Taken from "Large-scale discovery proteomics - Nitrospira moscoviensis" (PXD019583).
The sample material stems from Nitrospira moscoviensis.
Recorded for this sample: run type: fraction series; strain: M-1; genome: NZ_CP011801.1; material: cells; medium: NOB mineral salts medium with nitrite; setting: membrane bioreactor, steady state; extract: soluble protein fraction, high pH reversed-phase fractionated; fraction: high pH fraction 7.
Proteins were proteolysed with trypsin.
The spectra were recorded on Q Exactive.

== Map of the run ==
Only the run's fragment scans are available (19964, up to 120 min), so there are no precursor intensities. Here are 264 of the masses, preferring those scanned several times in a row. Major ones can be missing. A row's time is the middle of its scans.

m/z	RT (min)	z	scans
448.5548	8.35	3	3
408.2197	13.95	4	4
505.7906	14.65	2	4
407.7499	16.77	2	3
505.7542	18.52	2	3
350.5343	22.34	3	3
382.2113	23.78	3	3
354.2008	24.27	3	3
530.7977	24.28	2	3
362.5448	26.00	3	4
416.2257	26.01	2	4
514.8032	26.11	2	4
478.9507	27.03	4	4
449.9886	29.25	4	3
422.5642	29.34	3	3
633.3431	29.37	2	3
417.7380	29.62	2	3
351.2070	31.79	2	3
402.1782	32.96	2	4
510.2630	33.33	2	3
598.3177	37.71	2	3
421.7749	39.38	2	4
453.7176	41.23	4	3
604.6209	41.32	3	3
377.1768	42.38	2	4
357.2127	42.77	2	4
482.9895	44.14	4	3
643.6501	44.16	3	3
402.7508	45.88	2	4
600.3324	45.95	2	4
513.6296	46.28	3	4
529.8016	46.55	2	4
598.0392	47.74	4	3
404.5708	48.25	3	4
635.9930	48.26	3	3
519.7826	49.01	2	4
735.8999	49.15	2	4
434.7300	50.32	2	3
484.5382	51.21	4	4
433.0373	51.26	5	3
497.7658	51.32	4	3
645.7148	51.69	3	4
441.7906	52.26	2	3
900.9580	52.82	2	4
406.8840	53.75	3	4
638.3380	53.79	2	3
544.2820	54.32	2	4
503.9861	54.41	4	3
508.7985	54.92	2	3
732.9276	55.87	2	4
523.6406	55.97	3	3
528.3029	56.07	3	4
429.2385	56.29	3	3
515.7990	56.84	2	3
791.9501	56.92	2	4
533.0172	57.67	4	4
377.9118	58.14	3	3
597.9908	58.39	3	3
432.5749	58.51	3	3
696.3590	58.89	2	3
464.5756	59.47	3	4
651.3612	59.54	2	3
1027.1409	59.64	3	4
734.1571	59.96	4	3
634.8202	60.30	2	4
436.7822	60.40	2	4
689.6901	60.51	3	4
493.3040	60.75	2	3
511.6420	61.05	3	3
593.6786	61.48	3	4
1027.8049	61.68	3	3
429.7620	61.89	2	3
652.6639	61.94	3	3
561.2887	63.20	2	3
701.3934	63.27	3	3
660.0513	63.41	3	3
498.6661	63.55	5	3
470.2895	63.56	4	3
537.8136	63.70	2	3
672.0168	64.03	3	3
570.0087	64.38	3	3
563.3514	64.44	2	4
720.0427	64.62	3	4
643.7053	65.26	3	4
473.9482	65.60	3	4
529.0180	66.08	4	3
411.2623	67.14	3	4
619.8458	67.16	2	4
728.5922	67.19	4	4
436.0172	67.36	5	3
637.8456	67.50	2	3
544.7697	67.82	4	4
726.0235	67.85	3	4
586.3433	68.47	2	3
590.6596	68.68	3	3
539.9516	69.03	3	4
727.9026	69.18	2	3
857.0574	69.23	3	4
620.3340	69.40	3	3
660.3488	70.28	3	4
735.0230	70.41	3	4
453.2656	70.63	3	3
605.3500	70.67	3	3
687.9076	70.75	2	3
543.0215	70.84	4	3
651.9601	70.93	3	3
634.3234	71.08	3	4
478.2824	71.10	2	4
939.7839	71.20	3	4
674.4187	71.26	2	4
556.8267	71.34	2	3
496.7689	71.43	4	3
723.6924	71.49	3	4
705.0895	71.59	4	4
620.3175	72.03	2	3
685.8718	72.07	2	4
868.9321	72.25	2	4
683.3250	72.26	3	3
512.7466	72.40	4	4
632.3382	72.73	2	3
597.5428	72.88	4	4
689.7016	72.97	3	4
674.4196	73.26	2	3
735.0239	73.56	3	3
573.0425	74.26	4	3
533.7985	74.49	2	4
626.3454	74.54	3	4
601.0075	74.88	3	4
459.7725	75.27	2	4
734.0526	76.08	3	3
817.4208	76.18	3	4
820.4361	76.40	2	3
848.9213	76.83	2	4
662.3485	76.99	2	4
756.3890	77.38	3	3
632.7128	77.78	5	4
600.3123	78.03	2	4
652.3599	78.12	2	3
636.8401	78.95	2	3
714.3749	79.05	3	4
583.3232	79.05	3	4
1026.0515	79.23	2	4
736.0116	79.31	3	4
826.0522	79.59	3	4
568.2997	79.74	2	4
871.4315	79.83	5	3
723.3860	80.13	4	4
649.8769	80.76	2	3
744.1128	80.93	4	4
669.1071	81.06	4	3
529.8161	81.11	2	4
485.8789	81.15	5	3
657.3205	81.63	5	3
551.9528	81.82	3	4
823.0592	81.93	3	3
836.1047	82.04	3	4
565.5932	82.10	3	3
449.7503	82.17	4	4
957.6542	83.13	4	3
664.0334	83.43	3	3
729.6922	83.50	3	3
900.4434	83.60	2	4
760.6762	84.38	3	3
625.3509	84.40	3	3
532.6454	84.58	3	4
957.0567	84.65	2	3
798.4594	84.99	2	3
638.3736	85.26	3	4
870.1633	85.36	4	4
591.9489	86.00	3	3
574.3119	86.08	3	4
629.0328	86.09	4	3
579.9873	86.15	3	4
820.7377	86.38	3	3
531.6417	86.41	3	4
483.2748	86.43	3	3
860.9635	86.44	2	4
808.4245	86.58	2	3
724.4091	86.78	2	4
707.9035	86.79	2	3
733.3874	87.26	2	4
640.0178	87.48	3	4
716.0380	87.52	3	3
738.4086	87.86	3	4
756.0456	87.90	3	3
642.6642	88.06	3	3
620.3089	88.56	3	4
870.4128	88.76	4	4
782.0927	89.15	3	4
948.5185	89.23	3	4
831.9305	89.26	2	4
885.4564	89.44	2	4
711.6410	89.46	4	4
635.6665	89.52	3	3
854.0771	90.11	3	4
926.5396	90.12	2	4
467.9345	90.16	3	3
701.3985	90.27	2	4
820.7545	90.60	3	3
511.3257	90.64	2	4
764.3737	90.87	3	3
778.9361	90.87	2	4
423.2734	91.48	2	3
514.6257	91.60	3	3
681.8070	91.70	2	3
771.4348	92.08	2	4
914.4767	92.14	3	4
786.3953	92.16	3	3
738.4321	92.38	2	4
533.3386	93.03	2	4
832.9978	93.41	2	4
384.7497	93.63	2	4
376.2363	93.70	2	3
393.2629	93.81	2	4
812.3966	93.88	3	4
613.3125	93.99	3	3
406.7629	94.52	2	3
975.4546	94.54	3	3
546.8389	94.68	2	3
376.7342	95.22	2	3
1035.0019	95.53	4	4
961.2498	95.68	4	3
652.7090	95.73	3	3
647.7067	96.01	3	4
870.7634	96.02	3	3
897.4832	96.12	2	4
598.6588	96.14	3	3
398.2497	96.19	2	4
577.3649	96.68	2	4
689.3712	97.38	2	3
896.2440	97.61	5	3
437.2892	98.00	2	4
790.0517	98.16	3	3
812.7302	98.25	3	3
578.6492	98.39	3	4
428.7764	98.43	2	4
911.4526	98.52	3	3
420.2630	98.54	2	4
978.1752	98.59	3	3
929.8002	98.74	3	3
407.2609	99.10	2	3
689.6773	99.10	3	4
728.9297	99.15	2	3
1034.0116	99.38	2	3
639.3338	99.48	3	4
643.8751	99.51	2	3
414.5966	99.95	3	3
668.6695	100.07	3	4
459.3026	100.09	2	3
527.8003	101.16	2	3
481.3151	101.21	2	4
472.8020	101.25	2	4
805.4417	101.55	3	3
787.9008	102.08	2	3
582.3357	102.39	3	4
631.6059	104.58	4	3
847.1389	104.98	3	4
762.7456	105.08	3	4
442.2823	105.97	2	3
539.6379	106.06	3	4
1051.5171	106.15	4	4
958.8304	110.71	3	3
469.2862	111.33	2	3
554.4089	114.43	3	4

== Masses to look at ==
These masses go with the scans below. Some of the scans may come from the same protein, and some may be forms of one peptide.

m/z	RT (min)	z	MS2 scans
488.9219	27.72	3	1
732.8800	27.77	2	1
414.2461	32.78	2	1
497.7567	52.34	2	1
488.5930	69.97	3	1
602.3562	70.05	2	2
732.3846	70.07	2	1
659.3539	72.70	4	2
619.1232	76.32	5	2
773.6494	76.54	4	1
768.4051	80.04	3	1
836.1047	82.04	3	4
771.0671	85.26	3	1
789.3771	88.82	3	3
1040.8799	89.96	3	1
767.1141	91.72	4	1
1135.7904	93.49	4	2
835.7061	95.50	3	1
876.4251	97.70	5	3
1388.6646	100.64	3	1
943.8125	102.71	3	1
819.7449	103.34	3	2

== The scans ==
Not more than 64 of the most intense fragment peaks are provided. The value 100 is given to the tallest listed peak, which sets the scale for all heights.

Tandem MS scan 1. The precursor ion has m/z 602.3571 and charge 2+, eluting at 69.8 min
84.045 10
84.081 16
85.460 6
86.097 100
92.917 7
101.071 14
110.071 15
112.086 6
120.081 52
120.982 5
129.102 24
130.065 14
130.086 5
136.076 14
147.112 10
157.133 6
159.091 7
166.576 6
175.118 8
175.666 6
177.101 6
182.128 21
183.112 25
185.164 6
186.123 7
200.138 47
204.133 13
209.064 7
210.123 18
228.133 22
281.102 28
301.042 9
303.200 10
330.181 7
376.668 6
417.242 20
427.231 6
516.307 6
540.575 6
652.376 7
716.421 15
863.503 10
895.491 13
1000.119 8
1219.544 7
Best hit: QVIFSLVNVGK, probability 0.99
Protein: Energy-dependent translational throttle protein EttA (yjjK, A0A0K2GK24)
Explained peaks: 86.10 immonium L/I | 120.08 immonium F | 200.14 a2 | 129.10 y1-H2O | 228.13 b2 | 417.24 y4 | 210.12 b2-H2O | 84.08 immonium K-NH3 | 716.42 y7 | 101.07 a1 | 204.13 y2 | 147.11 y1 | 84.05 immonium Q-NH3 | 863.50 y8 | 303.20 y3 | 186.12 y2-H2O | 516.31 y5 | 130.09 y1-NH3

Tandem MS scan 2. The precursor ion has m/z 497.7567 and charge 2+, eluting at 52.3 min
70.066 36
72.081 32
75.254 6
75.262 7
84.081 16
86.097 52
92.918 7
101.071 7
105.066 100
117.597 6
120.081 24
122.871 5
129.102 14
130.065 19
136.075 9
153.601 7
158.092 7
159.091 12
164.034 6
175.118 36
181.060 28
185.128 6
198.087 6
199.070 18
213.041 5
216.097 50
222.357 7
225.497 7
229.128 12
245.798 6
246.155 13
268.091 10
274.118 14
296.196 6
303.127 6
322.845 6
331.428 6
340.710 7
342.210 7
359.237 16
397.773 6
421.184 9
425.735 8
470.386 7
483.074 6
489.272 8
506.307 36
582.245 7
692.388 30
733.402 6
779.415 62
Best hit: SQSWFLAR, probability 0.99
Protein: Squalene--hopene cyclase (shc, A0A0K2G895)
Explained peaks: 779.42 y6 | 86.10 immonium L/I | 216.10 b2 | 175.12 y1 | 506.31 y4 | 692.39 y5 | 120.08 immonium F | 199.07 b2-NH3 | 359.24 y3 | 274.12 SW internal | 246.16 y2 | 159.09 immonium W | 229.13 y2-NH3 | 421.18 SWF internal | 101.07 immonium Q | 158.09 y1-NH3 | 342.21 y3-NH3 | 185.13 LA internal | 303.13 b3 | 198.09 b2-H2O

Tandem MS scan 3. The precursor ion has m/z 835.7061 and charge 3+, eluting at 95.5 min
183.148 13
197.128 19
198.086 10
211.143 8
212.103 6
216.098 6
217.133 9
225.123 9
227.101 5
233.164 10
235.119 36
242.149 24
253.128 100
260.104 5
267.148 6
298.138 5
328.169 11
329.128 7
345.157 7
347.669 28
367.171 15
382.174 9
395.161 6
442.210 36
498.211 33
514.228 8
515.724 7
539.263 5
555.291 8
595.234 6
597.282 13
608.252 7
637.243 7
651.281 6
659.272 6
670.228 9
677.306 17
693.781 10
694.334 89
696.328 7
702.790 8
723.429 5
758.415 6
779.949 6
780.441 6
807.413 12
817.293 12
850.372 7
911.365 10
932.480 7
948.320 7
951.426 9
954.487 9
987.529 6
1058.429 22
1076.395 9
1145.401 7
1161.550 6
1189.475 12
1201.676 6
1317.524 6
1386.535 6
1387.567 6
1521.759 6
Best hit: LQC(cam)DQHEFMQSFFLPVMNPH, probability 0.99
Protein: Rhamnogalacturonan lyase domain-containing protein (NITMOv2_3655, A0A0K2GHF5)
Explained peaks: 253.13 y2 | 694.33 y6 | 235.12 y2-H2O | 442.21 PVMN internal | 498.21 y4 | 347.67 y6²⁺ | 242.15 b2 | 1058.43 b8 | 197.13 PV internal | 677.31 y6-NH3 | 367.17 y3 | 597.28 y5 | 183.15 LP-CO internal | 807.41 y7 | 1189.48 b9 | 328.17 PVM internal | 693.78 b11-H2O²⁺ | 911.37 b7 | 198.09 QS-H2O internal | 225.12 b2-NH3 | 382.17 SFF internal | 954.49 y8 | 702.79 b11²⁺ | 211.14 LP internal | 345.16 VMN internal | 595.23 b9²⁺ | 216.10 QS internal | 212.10 NP internal | 1317.52 b10 | 659.27 b10²⁺ | 1386.54 b11-H2O | 539.26 PVMNP internal | 260.10 MQ internal

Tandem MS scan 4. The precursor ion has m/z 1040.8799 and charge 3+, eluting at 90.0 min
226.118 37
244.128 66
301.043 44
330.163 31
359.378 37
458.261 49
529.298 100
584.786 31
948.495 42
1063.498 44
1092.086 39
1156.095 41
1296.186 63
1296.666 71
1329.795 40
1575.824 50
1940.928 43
Best hit: TLDKAPAIAAQ(deam)VDLHGAASLLDLGGGPGTYAR, probability 0.40; else TLDKAPAIAAQVDLHGAASLLDLGGGPGTYAR selected as M+1, probability 0.15
Protein: O-methyltransferase, family 2:Generic methyltransferase (NITMOv2_1322, A0A0K2G9Y2), if the peptide is right
Explained peaks, taking the likeliest candidate: 529.30 b5 | 1296.67 y27²⁺ | 244.13 DK internal | 1575.82 y17 | 458.26 b4 | 1063.50 y11 | 948.50 y10 | 1156.10 y24²⁺ | 330.16 b3

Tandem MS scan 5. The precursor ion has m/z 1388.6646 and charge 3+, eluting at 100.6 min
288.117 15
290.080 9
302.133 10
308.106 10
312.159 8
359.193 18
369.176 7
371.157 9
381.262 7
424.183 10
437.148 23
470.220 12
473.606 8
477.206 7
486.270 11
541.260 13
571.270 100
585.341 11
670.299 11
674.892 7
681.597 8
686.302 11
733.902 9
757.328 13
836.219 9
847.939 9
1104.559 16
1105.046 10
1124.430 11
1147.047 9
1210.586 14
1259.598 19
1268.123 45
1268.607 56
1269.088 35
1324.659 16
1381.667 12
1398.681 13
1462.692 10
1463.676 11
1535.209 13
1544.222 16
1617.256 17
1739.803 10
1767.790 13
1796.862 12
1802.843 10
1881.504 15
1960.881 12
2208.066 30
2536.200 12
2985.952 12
Best hit: GTEVTAEFC(cam)EFLPFAGIVVNTRPFKVEN(deam)HDADPDDPK selected as M+1, probability 0.50; else GTEVTAEFC(cam)EFLPFAGIVVNTRPFKVENHDADPDDPK selected as M+2, probability 0.20; else GTEVTAEFC(cam)EFLPFAGIVVN(deam)TRPFKVENHDADPDDPK selected as M+1, probability 0.15
Protein: Rhamnogalacturonan lyase domain-containing protein (NITMOv2_3655, A0A0K2GHF5)
Explained peaks, taking the likeliest candidate: 571.27 y5 | 1268.61 b23²⁺ | 1268.12 y23²⁺ | 437.15 EFC(cam) internal | 1259.60 y23-NH3²⁺ | 359.19 y3 | 288.12 b3 | 541.26 b6-H2O | 757.33 y7 | 1796.86 b32²⁺ | 1381.67 y25-NH3²⁺ | 470.22 b5-H2O | 2536.20 b23 | 1124.43 y10 | 1463.68 b13-H2O | 670.30 b7-H2O | 486.27 PFAGI internal | 686.30 y6 | 308.11 FC(cam) internal | 302.13 TAE internal | 1802.84 y31²⁺ | 290.08 C(cam)E internal | 369.18 b4-H2O

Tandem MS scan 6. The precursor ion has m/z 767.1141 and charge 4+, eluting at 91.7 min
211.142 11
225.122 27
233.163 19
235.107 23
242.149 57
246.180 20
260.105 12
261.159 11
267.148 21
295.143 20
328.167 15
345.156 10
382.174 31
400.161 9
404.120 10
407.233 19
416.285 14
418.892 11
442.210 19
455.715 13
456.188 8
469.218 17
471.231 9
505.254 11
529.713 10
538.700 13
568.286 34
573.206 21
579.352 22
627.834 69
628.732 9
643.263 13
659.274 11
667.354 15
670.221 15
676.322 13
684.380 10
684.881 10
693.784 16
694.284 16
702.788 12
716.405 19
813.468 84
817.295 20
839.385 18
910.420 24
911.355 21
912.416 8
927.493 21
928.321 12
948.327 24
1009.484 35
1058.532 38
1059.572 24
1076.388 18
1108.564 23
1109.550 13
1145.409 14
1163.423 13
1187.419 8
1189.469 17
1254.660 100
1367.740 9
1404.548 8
Relative to scan 3, this peptide measures about 560.33 Da heavier. Recurring here: that scan's b2, b7, b9, b10²⁺ and b11²⁺. Moved by the same mass, divided by the ion's charge: that scan's y2 to 813.47 (y7 here), y3 to 927.49 (y8 here), y4 to 1058.53 (y9 here), y6 to 1254.66 (y11 here), y6²⁺ to 627.83 (y11²⁺ here).
Best hit: LQC(cam)DQHEFMQSFFLPVMNPHYAVVK, probability 0.99
Protein: Rhamnogalacturonan lyase domain-containing protein (NITMOv2_3655, A0A0K2GHF5)
Explained peaks: 1254.66 y11 | 813.47 y7 | 627.83 y11²⁺ | 242.15 b2 | 1058.53 y9 | 568.29 PHYAV internal | 382.17 SFF internal | 225.12 b2-NH3 | 235.11 SF internal | 579.35 y5 | 911.36 b7 | 927.49 y8 | 267.15 FF-CO internal | 246.18 y2 | 295.14 FF internal | 233.16 FL-CO internal | 442.21 PVMN internal | 407.23 y7²⁺ | 716.41 y6 | 1189.47 b9 | 469.22 PHYA internal | 694.28 b11-NH3²⁺ | 693.78 b11-H2O²⁺ | 667.35 PHYAVV internal | 328.17 PVM internal | 416.29 y4 | 676.32 PVMNPH internal | 260.11 MQ internal | 702.79 b11²⁺ | 211.14 LP internal | 659.27 b10²⁺ | 418.89 y11³⁺ | 261.16 FL internal | 404.12 QC(cam)D internal | 684.88 y12²⁺+i | 529.71 b8²⁺ | 345.16 VMN internal | 684.38 y12²⁺ | 471.23 HYAV internal | 1367.74 y12 | 456.19 b7²⁺ | 1404.55 b11

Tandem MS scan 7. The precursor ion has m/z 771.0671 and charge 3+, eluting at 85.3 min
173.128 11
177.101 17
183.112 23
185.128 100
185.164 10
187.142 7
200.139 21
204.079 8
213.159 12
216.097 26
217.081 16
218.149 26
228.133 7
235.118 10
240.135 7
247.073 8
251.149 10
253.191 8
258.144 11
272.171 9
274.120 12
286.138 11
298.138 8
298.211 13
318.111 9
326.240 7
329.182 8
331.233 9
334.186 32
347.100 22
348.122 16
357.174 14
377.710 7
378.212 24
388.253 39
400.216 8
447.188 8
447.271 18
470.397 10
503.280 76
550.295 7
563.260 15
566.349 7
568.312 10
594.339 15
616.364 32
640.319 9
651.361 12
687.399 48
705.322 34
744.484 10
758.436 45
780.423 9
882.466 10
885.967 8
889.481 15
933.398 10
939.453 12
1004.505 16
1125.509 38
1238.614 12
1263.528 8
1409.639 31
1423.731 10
Best hit: AIIPVHLFGQC(cam)ADMAAIN(deam)GIAK, probability 0.99
Protein: Pleiotropic regulatory protein (degT, A0A0K2GGR5)
Explained peaks: 185.13 b2 | 503.28 y5 | 687.40 y7 | 758.44 y8 | 388.25 y4 | 334.19 PVH internal | 616.36 y6 | 218.15 y2 | 347.10 C(cam)AD internal | 200.14 y2-H2O | 447.27 IPVH internal | 1004.51 y10 | 889.48 y9 | 594.34 PVHLF internal | 357.17 AIN(deam)G internal | 298.21 b3 | 651.36 PVHLFG internal | 274.12 MAA internal | 286.14 IN(deam)G internal | 318.11 ADM internal | 331.23 y3

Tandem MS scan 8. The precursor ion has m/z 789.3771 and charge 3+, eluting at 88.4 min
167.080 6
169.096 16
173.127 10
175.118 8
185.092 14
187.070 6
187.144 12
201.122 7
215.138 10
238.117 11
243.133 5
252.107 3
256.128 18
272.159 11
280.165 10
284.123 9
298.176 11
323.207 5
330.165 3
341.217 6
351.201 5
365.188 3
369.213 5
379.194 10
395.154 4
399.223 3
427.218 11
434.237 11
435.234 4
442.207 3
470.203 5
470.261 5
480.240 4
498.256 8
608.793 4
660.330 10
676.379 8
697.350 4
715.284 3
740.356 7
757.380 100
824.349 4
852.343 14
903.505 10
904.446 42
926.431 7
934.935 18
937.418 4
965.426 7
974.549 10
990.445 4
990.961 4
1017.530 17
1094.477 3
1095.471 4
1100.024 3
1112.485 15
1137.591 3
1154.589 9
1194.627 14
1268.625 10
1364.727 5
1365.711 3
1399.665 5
Best hit: APSLEPGEWMNHLFPPETSAR, probability 0.99
Protein: Regulator of SigK (NITMOv2_2458, A0A0K2GD38)
Explained peaks: 757.38 y7 | 904.45 y8 | 256.13 b3 | 934.94 y16²⁺ | 1017.53 y9 | 169.10 b2 | 185.09 PS internal | 434.24 y4 | 427.22 PSLE internal | 298.18 PSL internal | 238.12 b3-H2O | 660.33 y6 | 173.13 SL-CO internal | 379.19 y7²⁺ | 215.14 LE-CO internal | 1268.63 y11 | 280.17 PSL-H2O internal | 284.12 EPG internal | 1154.59 y10 | 498.26 b5 | 175.12 y1 | 201.12 SL internal | 926.43 y16-NH3²⁺ | 740.36 y7-NH3 | 167.08 PS-H2O internal | 187.07 GE internal | 341.22 a4 | 369.21 b4 | 243.13 LE internal | 470.26 a5 | 470.20 PGEW internal | 351.20 b4-H2O | 1399.67 y12 | 480.24 b5-H2O | 990.45 y17-H2O²⁺ | 252.11 NH internal | 715.28 PGEWMN internal | 330.17 SLE internal

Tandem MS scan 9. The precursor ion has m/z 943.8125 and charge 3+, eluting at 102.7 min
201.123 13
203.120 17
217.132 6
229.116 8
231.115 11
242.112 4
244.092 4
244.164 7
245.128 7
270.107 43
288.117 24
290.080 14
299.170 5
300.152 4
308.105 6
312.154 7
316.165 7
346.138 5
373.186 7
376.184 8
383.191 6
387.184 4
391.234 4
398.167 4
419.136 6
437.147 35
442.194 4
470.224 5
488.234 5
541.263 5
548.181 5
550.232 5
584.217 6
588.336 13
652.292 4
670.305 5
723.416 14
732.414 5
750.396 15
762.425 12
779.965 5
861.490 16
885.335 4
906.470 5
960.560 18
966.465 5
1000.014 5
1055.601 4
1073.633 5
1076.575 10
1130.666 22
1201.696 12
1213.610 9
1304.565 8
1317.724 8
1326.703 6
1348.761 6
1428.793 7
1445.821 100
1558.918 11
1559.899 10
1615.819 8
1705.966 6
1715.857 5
Best hit: GTEVTAEFC(cam)EFLPFAGIVVNTRPFK, probability 0.99
Protein: Rhamnogalacturonan lyase domain-containing protein (NITMOv2_3655, A0A0K2GHF5)
Explained peaks: 1445.82 y13 | 270.11 b3-H2O | 437.15 EFC(cam) internal | 288.12 b3 | 1130.67 y10 | 960.56 y8 | 861.49 y7 | 290.08 C(cam)E internal | 723.42 y13²⁺ | 201.12 VT internal | 1201.70 y11 | 762.43 y6 | 1558.92 y14 | 1213.61 y21-NH3²⁺ | 229.12 EV internal | 373.19 PFAG internal | 316.17 PFA internal | 1428.79 y13-NH3 | 245.13 PF internal | 1348.76 y12 | 1705.97 y15 | 217.13 PF-CO internal | 584.22 FC(cam)EF internal | 308.11 FC(cam) internal | 419.14 EFC(cam)-H2O internal | 550.23 C(cam)EFL internal | 541.26 b6-H2O | 670.31 b7-H2O | 488.23 b5 | 1073.63 y9 | 470.22 b5-H2O | 779.97 y14²⁺ | 391.23 y3 | 387.18 b4

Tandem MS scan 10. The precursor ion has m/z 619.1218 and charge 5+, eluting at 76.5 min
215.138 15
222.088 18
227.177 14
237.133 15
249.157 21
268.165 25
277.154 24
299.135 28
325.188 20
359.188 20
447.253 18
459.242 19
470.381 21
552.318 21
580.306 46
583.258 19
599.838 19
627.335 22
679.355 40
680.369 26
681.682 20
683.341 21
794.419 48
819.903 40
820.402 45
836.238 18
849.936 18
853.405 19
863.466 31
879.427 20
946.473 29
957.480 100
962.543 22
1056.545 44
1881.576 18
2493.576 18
Best hit: QAGLLDHVTLPAVHPSNFHVYNQYTIR selected as M+1, probability 0.85
Protein: Pleiotropic regulatory protein (degT, A0A0K2GGR5)
Explained peaks: 957.48 y7 | 794.42 y6 | 580.31 b6-H2O | 820.40 y13²⁺+i | 1056.55 y8 | 819.90 y13²⁺ | 299.14 PSN internal | 680.37 y5 | 268.17 PAV internal | 552.32 y4 | 681.68 y17³⁺ | 359.19 b7-H2O²⁺ | 879.43 y14-H2O²⁺ | 459.24 b9-H2O²⁺ | 599.84 b12-H2O²⁺ | 215.14 TL internal | 237.13 HV internal | 227.18 LL internal

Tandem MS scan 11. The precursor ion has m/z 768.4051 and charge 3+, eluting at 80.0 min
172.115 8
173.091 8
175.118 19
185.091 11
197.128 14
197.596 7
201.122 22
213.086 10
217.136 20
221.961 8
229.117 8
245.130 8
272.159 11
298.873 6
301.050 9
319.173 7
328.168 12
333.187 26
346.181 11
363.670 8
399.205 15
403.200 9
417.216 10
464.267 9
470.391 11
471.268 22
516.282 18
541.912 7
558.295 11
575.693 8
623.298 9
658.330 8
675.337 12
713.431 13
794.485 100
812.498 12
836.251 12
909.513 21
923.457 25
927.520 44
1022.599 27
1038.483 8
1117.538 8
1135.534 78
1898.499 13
Best hit: LGAKPVFVDIQPDTFNLDSAR, probability 0.90
Protein: Pleiotropic regulatory protein (degT, A0A0K2GGR5)
Explained peaks: 794.49 b8-H2O | 1135.53 y10 | 927.52 b9 | 1022.60 b10-H2O | 333.19 y3 | 923.46 y8 | 201.12 DI-CO internal | 909.51 b9-H2O | 175.12 y1 | 197.13 PV internal | 713.43 b7 | 675.34 y6 | 812.50 b8 | 185.09 PD-CO internal | 213.09 PD internal | 623.30 y11-H2O²⁺ | 464.27 b9²⁺ | 403.20 y7-NH3²⁺ | 1038.48 y9 | 229.12 DI internal

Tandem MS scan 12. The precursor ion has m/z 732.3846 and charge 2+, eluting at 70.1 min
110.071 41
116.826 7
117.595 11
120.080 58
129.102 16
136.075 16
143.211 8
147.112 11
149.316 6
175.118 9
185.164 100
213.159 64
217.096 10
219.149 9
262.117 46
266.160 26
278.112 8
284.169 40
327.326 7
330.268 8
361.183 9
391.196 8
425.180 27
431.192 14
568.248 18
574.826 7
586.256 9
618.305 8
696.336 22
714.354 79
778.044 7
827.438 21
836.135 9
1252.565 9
Best hit: IVFNYIPFADHK, probability 0.90
Protein: Squalene--hopene cyclase (shc, A0A0K2G895)
Explained peaks: 185.16 a2 | 714.35 y6 | 213.16 b2 | 120.08 immonium F | 262.12 FN internal | 110.07 immonium H | 284.17 y2 | 425.18 FNY internal | 266.16 y2-H2O | 827.44 y7 | 568.25 PFADH internal | 129.10 y1-H2O | 136.08 immonium Y | 431.19 PFAD internal | 147.11 y1 | 361.18 VFN internal | 278.11 NY internal | 391.20 NYI internal

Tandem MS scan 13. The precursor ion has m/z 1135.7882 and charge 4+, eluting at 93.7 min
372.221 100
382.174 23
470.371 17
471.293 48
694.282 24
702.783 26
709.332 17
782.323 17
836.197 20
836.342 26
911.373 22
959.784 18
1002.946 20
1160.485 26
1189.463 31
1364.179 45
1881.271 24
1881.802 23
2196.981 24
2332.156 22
Best hit: LQC(cam)DQHEFMQSFFLPVMNPHYAVVKEDGSFEIKDVPAGK selected as M+2, probability 0.45; else LQC(cam)DQHEFMQSFFLPVMN(deam)PHYAVVKEDGSFEIKDVPAGK selected as M+1, probability 0.05
Protein: Rhamnogalacturonan lyase domain-containing protein (NITMOv2_3655, A0A0K2GHF5), if the peptide is right
Explained peaks, taking the likeliest candidate: 372.22 y4 | 471.29 y5 | 1364.18 y25²⁺ | 1189.46 b9 | 702.78 b11²⁺ | 694.28 b11-NH3²⁺ | 382.17 SFF internal | 911.37 b7 | 782.32 b6

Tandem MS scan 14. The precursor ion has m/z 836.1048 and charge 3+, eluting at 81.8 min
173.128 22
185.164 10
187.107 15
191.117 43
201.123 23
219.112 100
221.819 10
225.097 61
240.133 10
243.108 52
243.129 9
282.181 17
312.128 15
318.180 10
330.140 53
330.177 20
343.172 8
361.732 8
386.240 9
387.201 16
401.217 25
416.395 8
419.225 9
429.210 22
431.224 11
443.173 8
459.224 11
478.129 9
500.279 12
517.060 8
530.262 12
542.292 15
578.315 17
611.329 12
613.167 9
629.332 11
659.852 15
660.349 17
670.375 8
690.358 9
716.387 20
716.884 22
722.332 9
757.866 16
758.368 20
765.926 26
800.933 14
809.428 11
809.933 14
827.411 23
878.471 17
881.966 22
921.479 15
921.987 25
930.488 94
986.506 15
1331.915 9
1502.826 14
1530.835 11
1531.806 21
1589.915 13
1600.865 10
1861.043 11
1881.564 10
Best hit: FAVSLEPPGGRPQPTGPLYLVSHS, probability 0.90
Protein: Regulator of SigK (NITMOv2_2458, A0A0K2GD38)
Explained peaks: 219.11 b2 | 930.49 y18²⁺ | 225.10 y2-H2O | 330.14 y3 | 243.11 y2 | 191.12 a2 | 921.99 y18-H2O²⁺+i | 201.12 SL internal | 881.97 y17²⁺ | 429.21 y4 | 173.13 SL-CO internal | 660.35 b13-H2O²⁺+i | 387.20 b4-H2O | 921.48 y18-H2O²⁺ | 542.29 y5 | 986.51 y19-NH3²⁺ | 187.11 VS internal | 312.13 y3-H2O | 659.85 b13-H2O²⁺ | 431.22 GPLY internal | 629.33 b6-H2O | 318.18 b3

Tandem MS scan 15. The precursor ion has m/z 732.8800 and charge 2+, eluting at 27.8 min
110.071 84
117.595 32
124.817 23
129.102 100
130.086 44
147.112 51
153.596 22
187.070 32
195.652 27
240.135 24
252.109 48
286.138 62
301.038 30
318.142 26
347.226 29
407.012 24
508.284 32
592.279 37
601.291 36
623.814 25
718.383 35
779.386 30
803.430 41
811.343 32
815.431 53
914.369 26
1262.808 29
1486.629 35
Best hit: EGVLHNPHSFTVK, probability 0.99
Protein: Rhamnogalacturonan lyase domain-containing protein (NITMOv2_3655, A0A0K2GHF5)
Explained peaks: 129.10 y1-H2O | 110.07 immonium H | 286.14 b3 | 815.43 y7 | 147.11 y1 | 130.09 y1-NH3 | 601.29 b11-H2O²⁺ | 718.38 y6 | 187.07 b2 | 347.23 y3

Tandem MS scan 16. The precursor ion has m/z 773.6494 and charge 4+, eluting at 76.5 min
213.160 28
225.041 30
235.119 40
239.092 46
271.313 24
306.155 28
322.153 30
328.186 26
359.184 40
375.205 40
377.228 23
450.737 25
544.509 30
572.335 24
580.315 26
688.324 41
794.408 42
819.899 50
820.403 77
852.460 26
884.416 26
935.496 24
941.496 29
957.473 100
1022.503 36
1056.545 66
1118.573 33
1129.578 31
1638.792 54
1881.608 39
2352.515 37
Best hit: QAGLLDHVTLPAVHPSNFHVYNQYTIR selected as M+1, probability 0.55
Protein: Pleiotropic regulatory protein (degT, A0A0K2GGR5), if the peptide is right
Explained peaks: 957.47 y7 | 820.40 y13²⁺+i | 1056.55 y8 | 1638.79 y13 | 819.90 y13²⁺ | 794.41 y6 | 359.18 b7-H2O²⁺ | 935.50 b9

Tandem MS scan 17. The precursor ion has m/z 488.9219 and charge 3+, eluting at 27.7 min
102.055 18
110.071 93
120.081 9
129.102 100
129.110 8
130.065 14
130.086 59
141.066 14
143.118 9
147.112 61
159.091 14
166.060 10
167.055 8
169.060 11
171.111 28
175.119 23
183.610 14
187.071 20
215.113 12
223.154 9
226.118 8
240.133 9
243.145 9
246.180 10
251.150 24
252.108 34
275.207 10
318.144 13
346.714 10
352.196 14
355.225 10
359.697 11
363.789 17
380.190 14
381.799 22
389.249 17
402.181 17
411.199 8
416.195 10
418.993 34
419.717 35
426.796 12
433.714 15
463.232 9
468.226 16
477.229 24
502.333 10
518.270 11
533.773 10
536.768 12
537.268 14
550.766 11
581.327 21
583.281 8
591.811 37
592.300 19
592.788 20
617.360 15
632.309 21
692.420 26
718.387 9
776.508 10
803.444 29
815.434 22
The same neutral mass as scan 15, at another charge and at about the same time. Recurring here: scan 15's b2, y1, y6 and y7.
Best hit: EGVLHNPHSFTVK, probability 0.99
Protein: Rhamnogalacturonan lyase domain-containing protein (NITMOv2_3655, A0A0K2GHF5)
Explained peaks: 129.10 y1-H2O | 110.07 immonium H | 147.11 y1 | 130.09 y1-NH3 | 477.23 b9-H2O²⁺ | 815.43 y7 | 632.31 b6-H2O | 581.33 y5 | 187.07 b2 | 102.06 a1 | 433.71 b8-H2O²⁺ | 550.77 b10-H2O²⁺ | 169.06 b2-H2O | 518.27 b5-H2O | 359.70 y6²⁺ | 246.18 y2 | 533.77 y9²⁺ | 718.39 y6 | 120.08 immonium F

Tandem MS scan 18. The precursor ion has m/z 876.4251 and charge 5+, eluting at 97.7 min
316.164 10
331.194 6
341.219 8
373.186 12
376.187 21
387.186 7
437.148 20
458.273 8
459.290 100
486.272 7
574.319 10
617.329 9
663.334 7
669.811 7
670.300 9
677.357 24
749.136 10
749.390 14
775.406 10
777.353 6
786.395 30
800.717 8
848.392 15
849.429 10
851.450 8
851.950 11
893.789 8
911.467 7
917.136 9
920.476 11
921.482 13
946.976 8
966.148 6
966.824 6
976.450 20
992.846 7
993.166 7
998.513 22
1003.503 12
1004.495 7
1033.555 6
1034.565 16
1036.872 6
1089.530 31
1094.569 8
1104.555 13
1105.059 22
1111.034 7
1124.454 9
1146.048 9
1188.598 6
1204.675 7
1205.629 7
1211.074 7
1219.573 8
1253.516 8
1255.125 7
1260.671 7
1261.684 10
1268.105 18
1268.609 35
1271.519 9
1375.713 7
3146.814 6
Best hit: GTEVTAEFC(cam)EFLPFAGIVVNTRPFKVENHDADPDDPKSK selected as M+1, probability 0.35; else GTEVTAEFC(cam)EFLPFAGIVVNTRPFKVEN(deam)HDADPDDPKSK, probability 0.30; else GTEVTAEFC(cam)EFLPFAGIVVN(deam)TRPFKVENHDADPDDPKSK, probability 0.15
Protein: Rhamnogalacturonan lyase domain-containing protein (NITMOv2_3655, A0A0K2GHF5), if the peptide is right
Explained peaks, taking the likeliest candidate: 459.29 y4 | 1268.61 b23²⁺ | 1089.53 y19-H2O²⁺ | 786.40 y7 | 998.51 y27³⁺ | 437.15 EFC(cam) internal | 373.19 PFAG internal | 574.32 y5 | 316.16 PFA internal | 1271.52 b11 | 917.14 y25³⁺ | 1124.45 b10 | 670.30 b7-H2O | 341.22 AGIV internal | 1253.52 b11-H2O | 387.19 b4 | 486.27 PFAGI internal | 966.15 y26³⁺

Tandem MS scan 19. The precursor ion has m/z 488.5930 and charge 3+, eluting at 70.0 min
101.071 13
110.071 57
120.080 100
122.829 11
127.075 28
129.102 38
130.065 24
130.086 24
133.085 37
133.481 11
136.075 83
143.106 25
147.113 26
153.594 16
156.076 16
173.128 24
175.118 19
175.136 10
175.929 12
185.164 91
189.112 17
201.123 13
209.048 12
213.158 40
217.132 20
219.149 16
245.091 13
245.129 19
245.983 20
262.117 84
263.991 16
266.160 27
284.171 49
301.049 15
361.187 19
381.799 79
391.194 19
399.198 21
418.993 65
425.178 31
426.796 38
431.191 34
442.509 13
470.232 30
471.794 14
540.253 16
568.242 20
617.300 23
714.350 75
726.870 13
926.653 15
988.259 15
Same neutral mass as scan 12, at another charge and at about the same time. Recurring here: scan 12's b2, y1, y2 and y6.
Best hit: IVFNYIPFADHK, probability 0.99
Protein: Squalene--hopene cyclase (shc, A0A0K2G895)
Explained peaks: 120.08 immonium F | 185.16 a2 | 136.08 immonium Y | 714.35 y6 | 110.07 immonium H | 284.17 y2 | 213.16 b2 | 129.10 y1-H2O | 431.19 PFAD internal | 425.18 FNY internal | 470.23 y4 | 266.16 y2-H2O | 147.11 y1 | 130.09 y1-NH3 | 617.30 y5 | 399.20 y3 | 391.19 NYI internal | 361.19 VFN internal

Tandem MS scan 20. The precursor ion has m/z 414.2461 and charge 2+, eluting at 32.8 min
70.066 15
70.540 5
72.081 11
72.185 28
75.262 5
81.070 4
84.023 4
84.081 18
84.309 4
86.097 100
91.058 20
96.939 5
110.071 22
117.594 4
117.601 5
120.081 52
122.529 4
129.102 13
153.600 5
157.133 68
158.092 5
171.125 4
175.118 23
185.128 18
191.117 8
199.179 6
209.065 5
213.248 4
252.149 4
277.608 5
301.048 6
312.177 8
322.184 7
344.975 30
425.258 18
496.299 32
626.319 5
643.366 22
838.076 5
Best hit: ALFALHR, probability 0.99
Protein: branched-chain-amino-acid transaminase (ilvE, A0A0K2GI80)
Explained peaks: 86.10 immonium L/I | 157.13 a2 | 120.08 immonium F | 496.30 y4 | 175.12 y1 | 643.37 y5 | 110.07 immonium H | 185.13 b2 | 425.26 y3 | 312.18 y2 | 322.18 y5²⁺ | 158.09 y1-NH3

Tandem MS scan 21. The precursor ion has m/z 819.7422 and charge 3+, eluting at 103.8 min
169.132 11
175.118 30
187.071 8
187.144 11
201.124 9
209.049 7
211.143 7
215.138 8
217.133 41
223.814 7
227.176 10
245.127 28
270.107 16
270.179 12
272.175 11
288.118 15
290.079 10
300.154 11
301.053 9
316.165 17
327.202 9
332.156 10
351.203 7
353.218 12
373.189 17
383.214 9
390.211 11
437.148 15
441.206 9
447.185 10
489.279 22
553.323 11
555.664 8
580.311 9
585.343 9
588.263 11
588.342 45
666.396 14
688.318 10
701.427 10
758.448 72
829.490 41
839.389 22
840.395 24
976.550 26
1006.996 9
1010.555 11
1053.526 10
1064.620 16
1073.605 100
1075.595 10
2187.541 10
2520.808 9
Compared with scan 9, the neutral mass is about 372.21 Da lighter. The peaks in common include scan 9's b3. Moved by the same mass: scan 9's y6 to 390.21 (y3 here), y7 to 489.28 (y4 here), y8 to 588.34 (y5 here), y9 to 701.43 (y6 here), y10 to 758.45 (y7 here).
Best hit: GTEVTAEFC(cam)EFLPFAGIVVNTR, probability 0.99
Protein: Rhamnogalacturonan lyase domain-containing protein (NITMOv2_3655, A0A0K2GHF5)
Explained peaks: 1073.61 y10 | 758.45 y7 | 588.34 y5 | 217.13 PF-CO internal | 829.49 y8 | 175.12 y1 | 245.13 PF internal | 976.55 y9 | 489.28 y4 | 373.19 y3-NH3 | 316.17 PFA internal | 270.11 b3-H2O | 437.15 EFC(cam) internal | 288.12 b3 | 270.18 GIV internal | 390.21 y3 | 290.08 C(cam)E internal | 688.32 b7 | 701.43 y6 | 201.12 VT internal | 585.34 y11-NH3²⁺ | 211.14 LP internal

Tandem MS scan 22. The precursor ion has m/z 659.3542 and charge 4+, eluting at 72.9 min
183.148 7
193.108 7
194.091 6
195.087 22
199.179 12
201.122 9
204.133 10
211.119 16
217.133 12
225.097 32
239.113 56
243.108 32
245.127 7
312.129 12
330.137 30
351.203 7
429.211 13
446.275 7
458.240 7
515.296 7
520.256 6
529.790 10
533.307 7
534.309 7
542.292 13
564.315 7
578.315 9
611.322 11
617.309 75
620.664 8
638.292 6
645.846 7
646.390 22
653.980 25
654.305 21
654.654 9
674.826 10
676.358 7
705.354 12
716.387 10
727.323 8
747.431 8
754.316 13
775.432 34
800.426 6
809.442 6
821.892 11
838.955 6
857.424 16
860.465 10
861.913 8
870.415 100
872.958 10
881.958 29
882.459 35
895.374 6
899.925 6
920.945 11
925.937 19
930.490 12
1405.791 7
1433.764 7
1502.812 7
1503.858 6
Compared with scan 14, the neutral mass is about 128.10 Da heavier. Shared peaks include scan 14's y2, y3, y4, y5, y17²⁺ and y18²⁺. Shifted by that mass: that scan's b3 to 446.28 (b4 here).
Best hit: KFAVSLEPPGGRPQPTGPLYLVSHS, probability 0.90
Protein: Regulator of SigK (NITMOv2_2458, A0A0K2GD38)
Explained peaks: 882.46 y17²⁺+i | 775.43 b7 | 225.10 y2-H2O | 243.11 y2 | 330.14 y3 | 881.96 y17²⁺ | 646.39 b6 | 429.21 y4 | 542.29 y5 | 930.49 y18²⁺ | 705.35 y6 | 312.13 y3-H2O | 872.96 y17-H2O²⁺ | 860.47 b17²⁺ | 620.66 y18³⁺ | 446.28 b4 | 533.31 b5 | 515.30 b5-H2O | 800.43 y7-H2O

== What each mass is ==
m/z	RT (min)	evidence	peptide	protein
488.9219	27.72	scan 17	EGVLHNPHSFTVK	Rhamnogalacturonan lyase domain-containing protein (A0A0K2GHF5)
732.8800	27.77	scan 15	EGVLHNPHSFTVK	Rhamnogalacturonan lyase domain-containing protein (A0A0K2GHF5)
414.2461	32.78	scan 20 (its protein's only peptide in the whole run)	ALFALHR	ilvE (rests on one peptide)
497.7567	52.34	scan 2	SQSWFLAR	shc
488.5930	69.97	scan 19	IVFNYIPFADHK	shc
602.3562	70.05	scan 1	QVIFSLVNVGK	yjjK
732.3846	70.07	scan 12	IVFNYIPFADHK	shc
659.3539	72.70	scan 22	KFAVSLEPPGGRPQPTGPLYLVSHS	Regulator of SigK (A0A0K2GD38)
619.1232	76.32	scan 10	QAGLLDHVTLPAVHPSNFHVYNQYTIR selected as M+1	degT
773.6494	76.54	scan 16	QAGLLDHVTLPAVHPSNFHVYNQYTIR selected as M+1 (uncertain)	degT, if the peptide is right
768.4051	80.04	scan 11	LGAKPVFVDIQPDTFNLDSAR	degT
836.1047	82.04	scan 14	FAVSLEPPGGRPQPTGPLYLVSHS	Regulator of SigK (A0A0K2GD38)
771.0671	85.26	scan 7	AIIPVHLFGQC(cam)ADMAAIN(deam)GIAK	degT
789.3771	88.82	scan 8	APSLEPGEWMNHLFPPETSAR	Regulator of SigK (A0A0K2GD38)
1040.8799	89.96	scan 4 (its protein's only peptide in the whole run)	TLDKAPAIAAQ(deam)VDLHGAASLLDLGGGPGTYAR (only a guess)	O-methyltransferase, family 2:Generic methyltransferase (A0A0K2G9Y2), if the peptide is right (rests on one peptide)
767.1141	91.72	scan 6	LQC(cam)DQHEFMQSFFLPVMNPHYAVVK	Rhamnogalacturonan lyase domain-containing protein (A0A0K2GHF5)
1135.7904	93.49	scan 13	LQC(cam)DQHEFMQSFFLPVMNPHYAVVKEDGSFEIKDVPAGK selected as M+2 (only a guess)	Rhamnogalacturonan lyase domain-containing protein (A0A0K2GHF5), if the peptide is right
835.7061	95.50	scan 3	LQC(cam)DQHEFMQSFFLPVMNPH	Rhamnogalacturonan lyase domain-containing protein (A0A0K2GHF5)
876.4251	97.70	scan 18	GTEVTAEFC(cam)EFLPFAGIVVNTRPFKVENHDADPDDPKSK selected as M+1 (only a guess)	Rhamnogalacturonan lyase domain-containing protein (A0A0K2GHF5), if the peptide is right
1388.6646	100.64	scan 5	GTEVTAEFC(cam)EFLPFAGIVVNTRPFKVEN(deam)HDADPDDPK selected as M+1 (uncertain)	Rhamnogalacturonan lyase domain-containing protein (A0A0K2GHF5)
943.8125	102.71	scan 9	GTEVTAEFC(cam)EFLPFAGIVVNTRPFK	Rhamnogalacturonan lyase domain-containing protein (A0A0K2GHF5)
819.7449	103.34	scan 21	GTEVTAEFC(cam)EFLPFAGIVVNTR	Rhamnogalacturonan lyase domain-containing protein (A0A0K2GHF5)

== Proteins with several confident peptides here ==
- Scans 2, 12 and 19: 2 peptides of Squalene--hopene cyclase (shc, A0A0K2G895). These scans cover residues 74-81 and 500-511 of its 725 residues.
- Scans 3, 5, 6, 9, 15, 17 and 21: 6 peptides of Rhamnogalacturonan lyase domain-containing protein (NITMOv2_3655, A0A0K2GHF5). These scans cover residues 104-140, 143-155 and 192-216 of its 265 residues. Scans 13 and 18 may belong here too.
- Scans 7, 10 and 11: 3 peptides of Pleiotropic regulatory protein (degT, A0A0K2GGR5). These scans cover residues 96-116, 127-148 and 266-292 of its 372 residues. Scan 16 may belong here too.
- Scans 8, 14 and 22: 3 peptides of Regulator of SigK (NITMOv2_2458, A0A0K2GD38). These scans cover residues 85-105 and 309-333 of its 333 residues.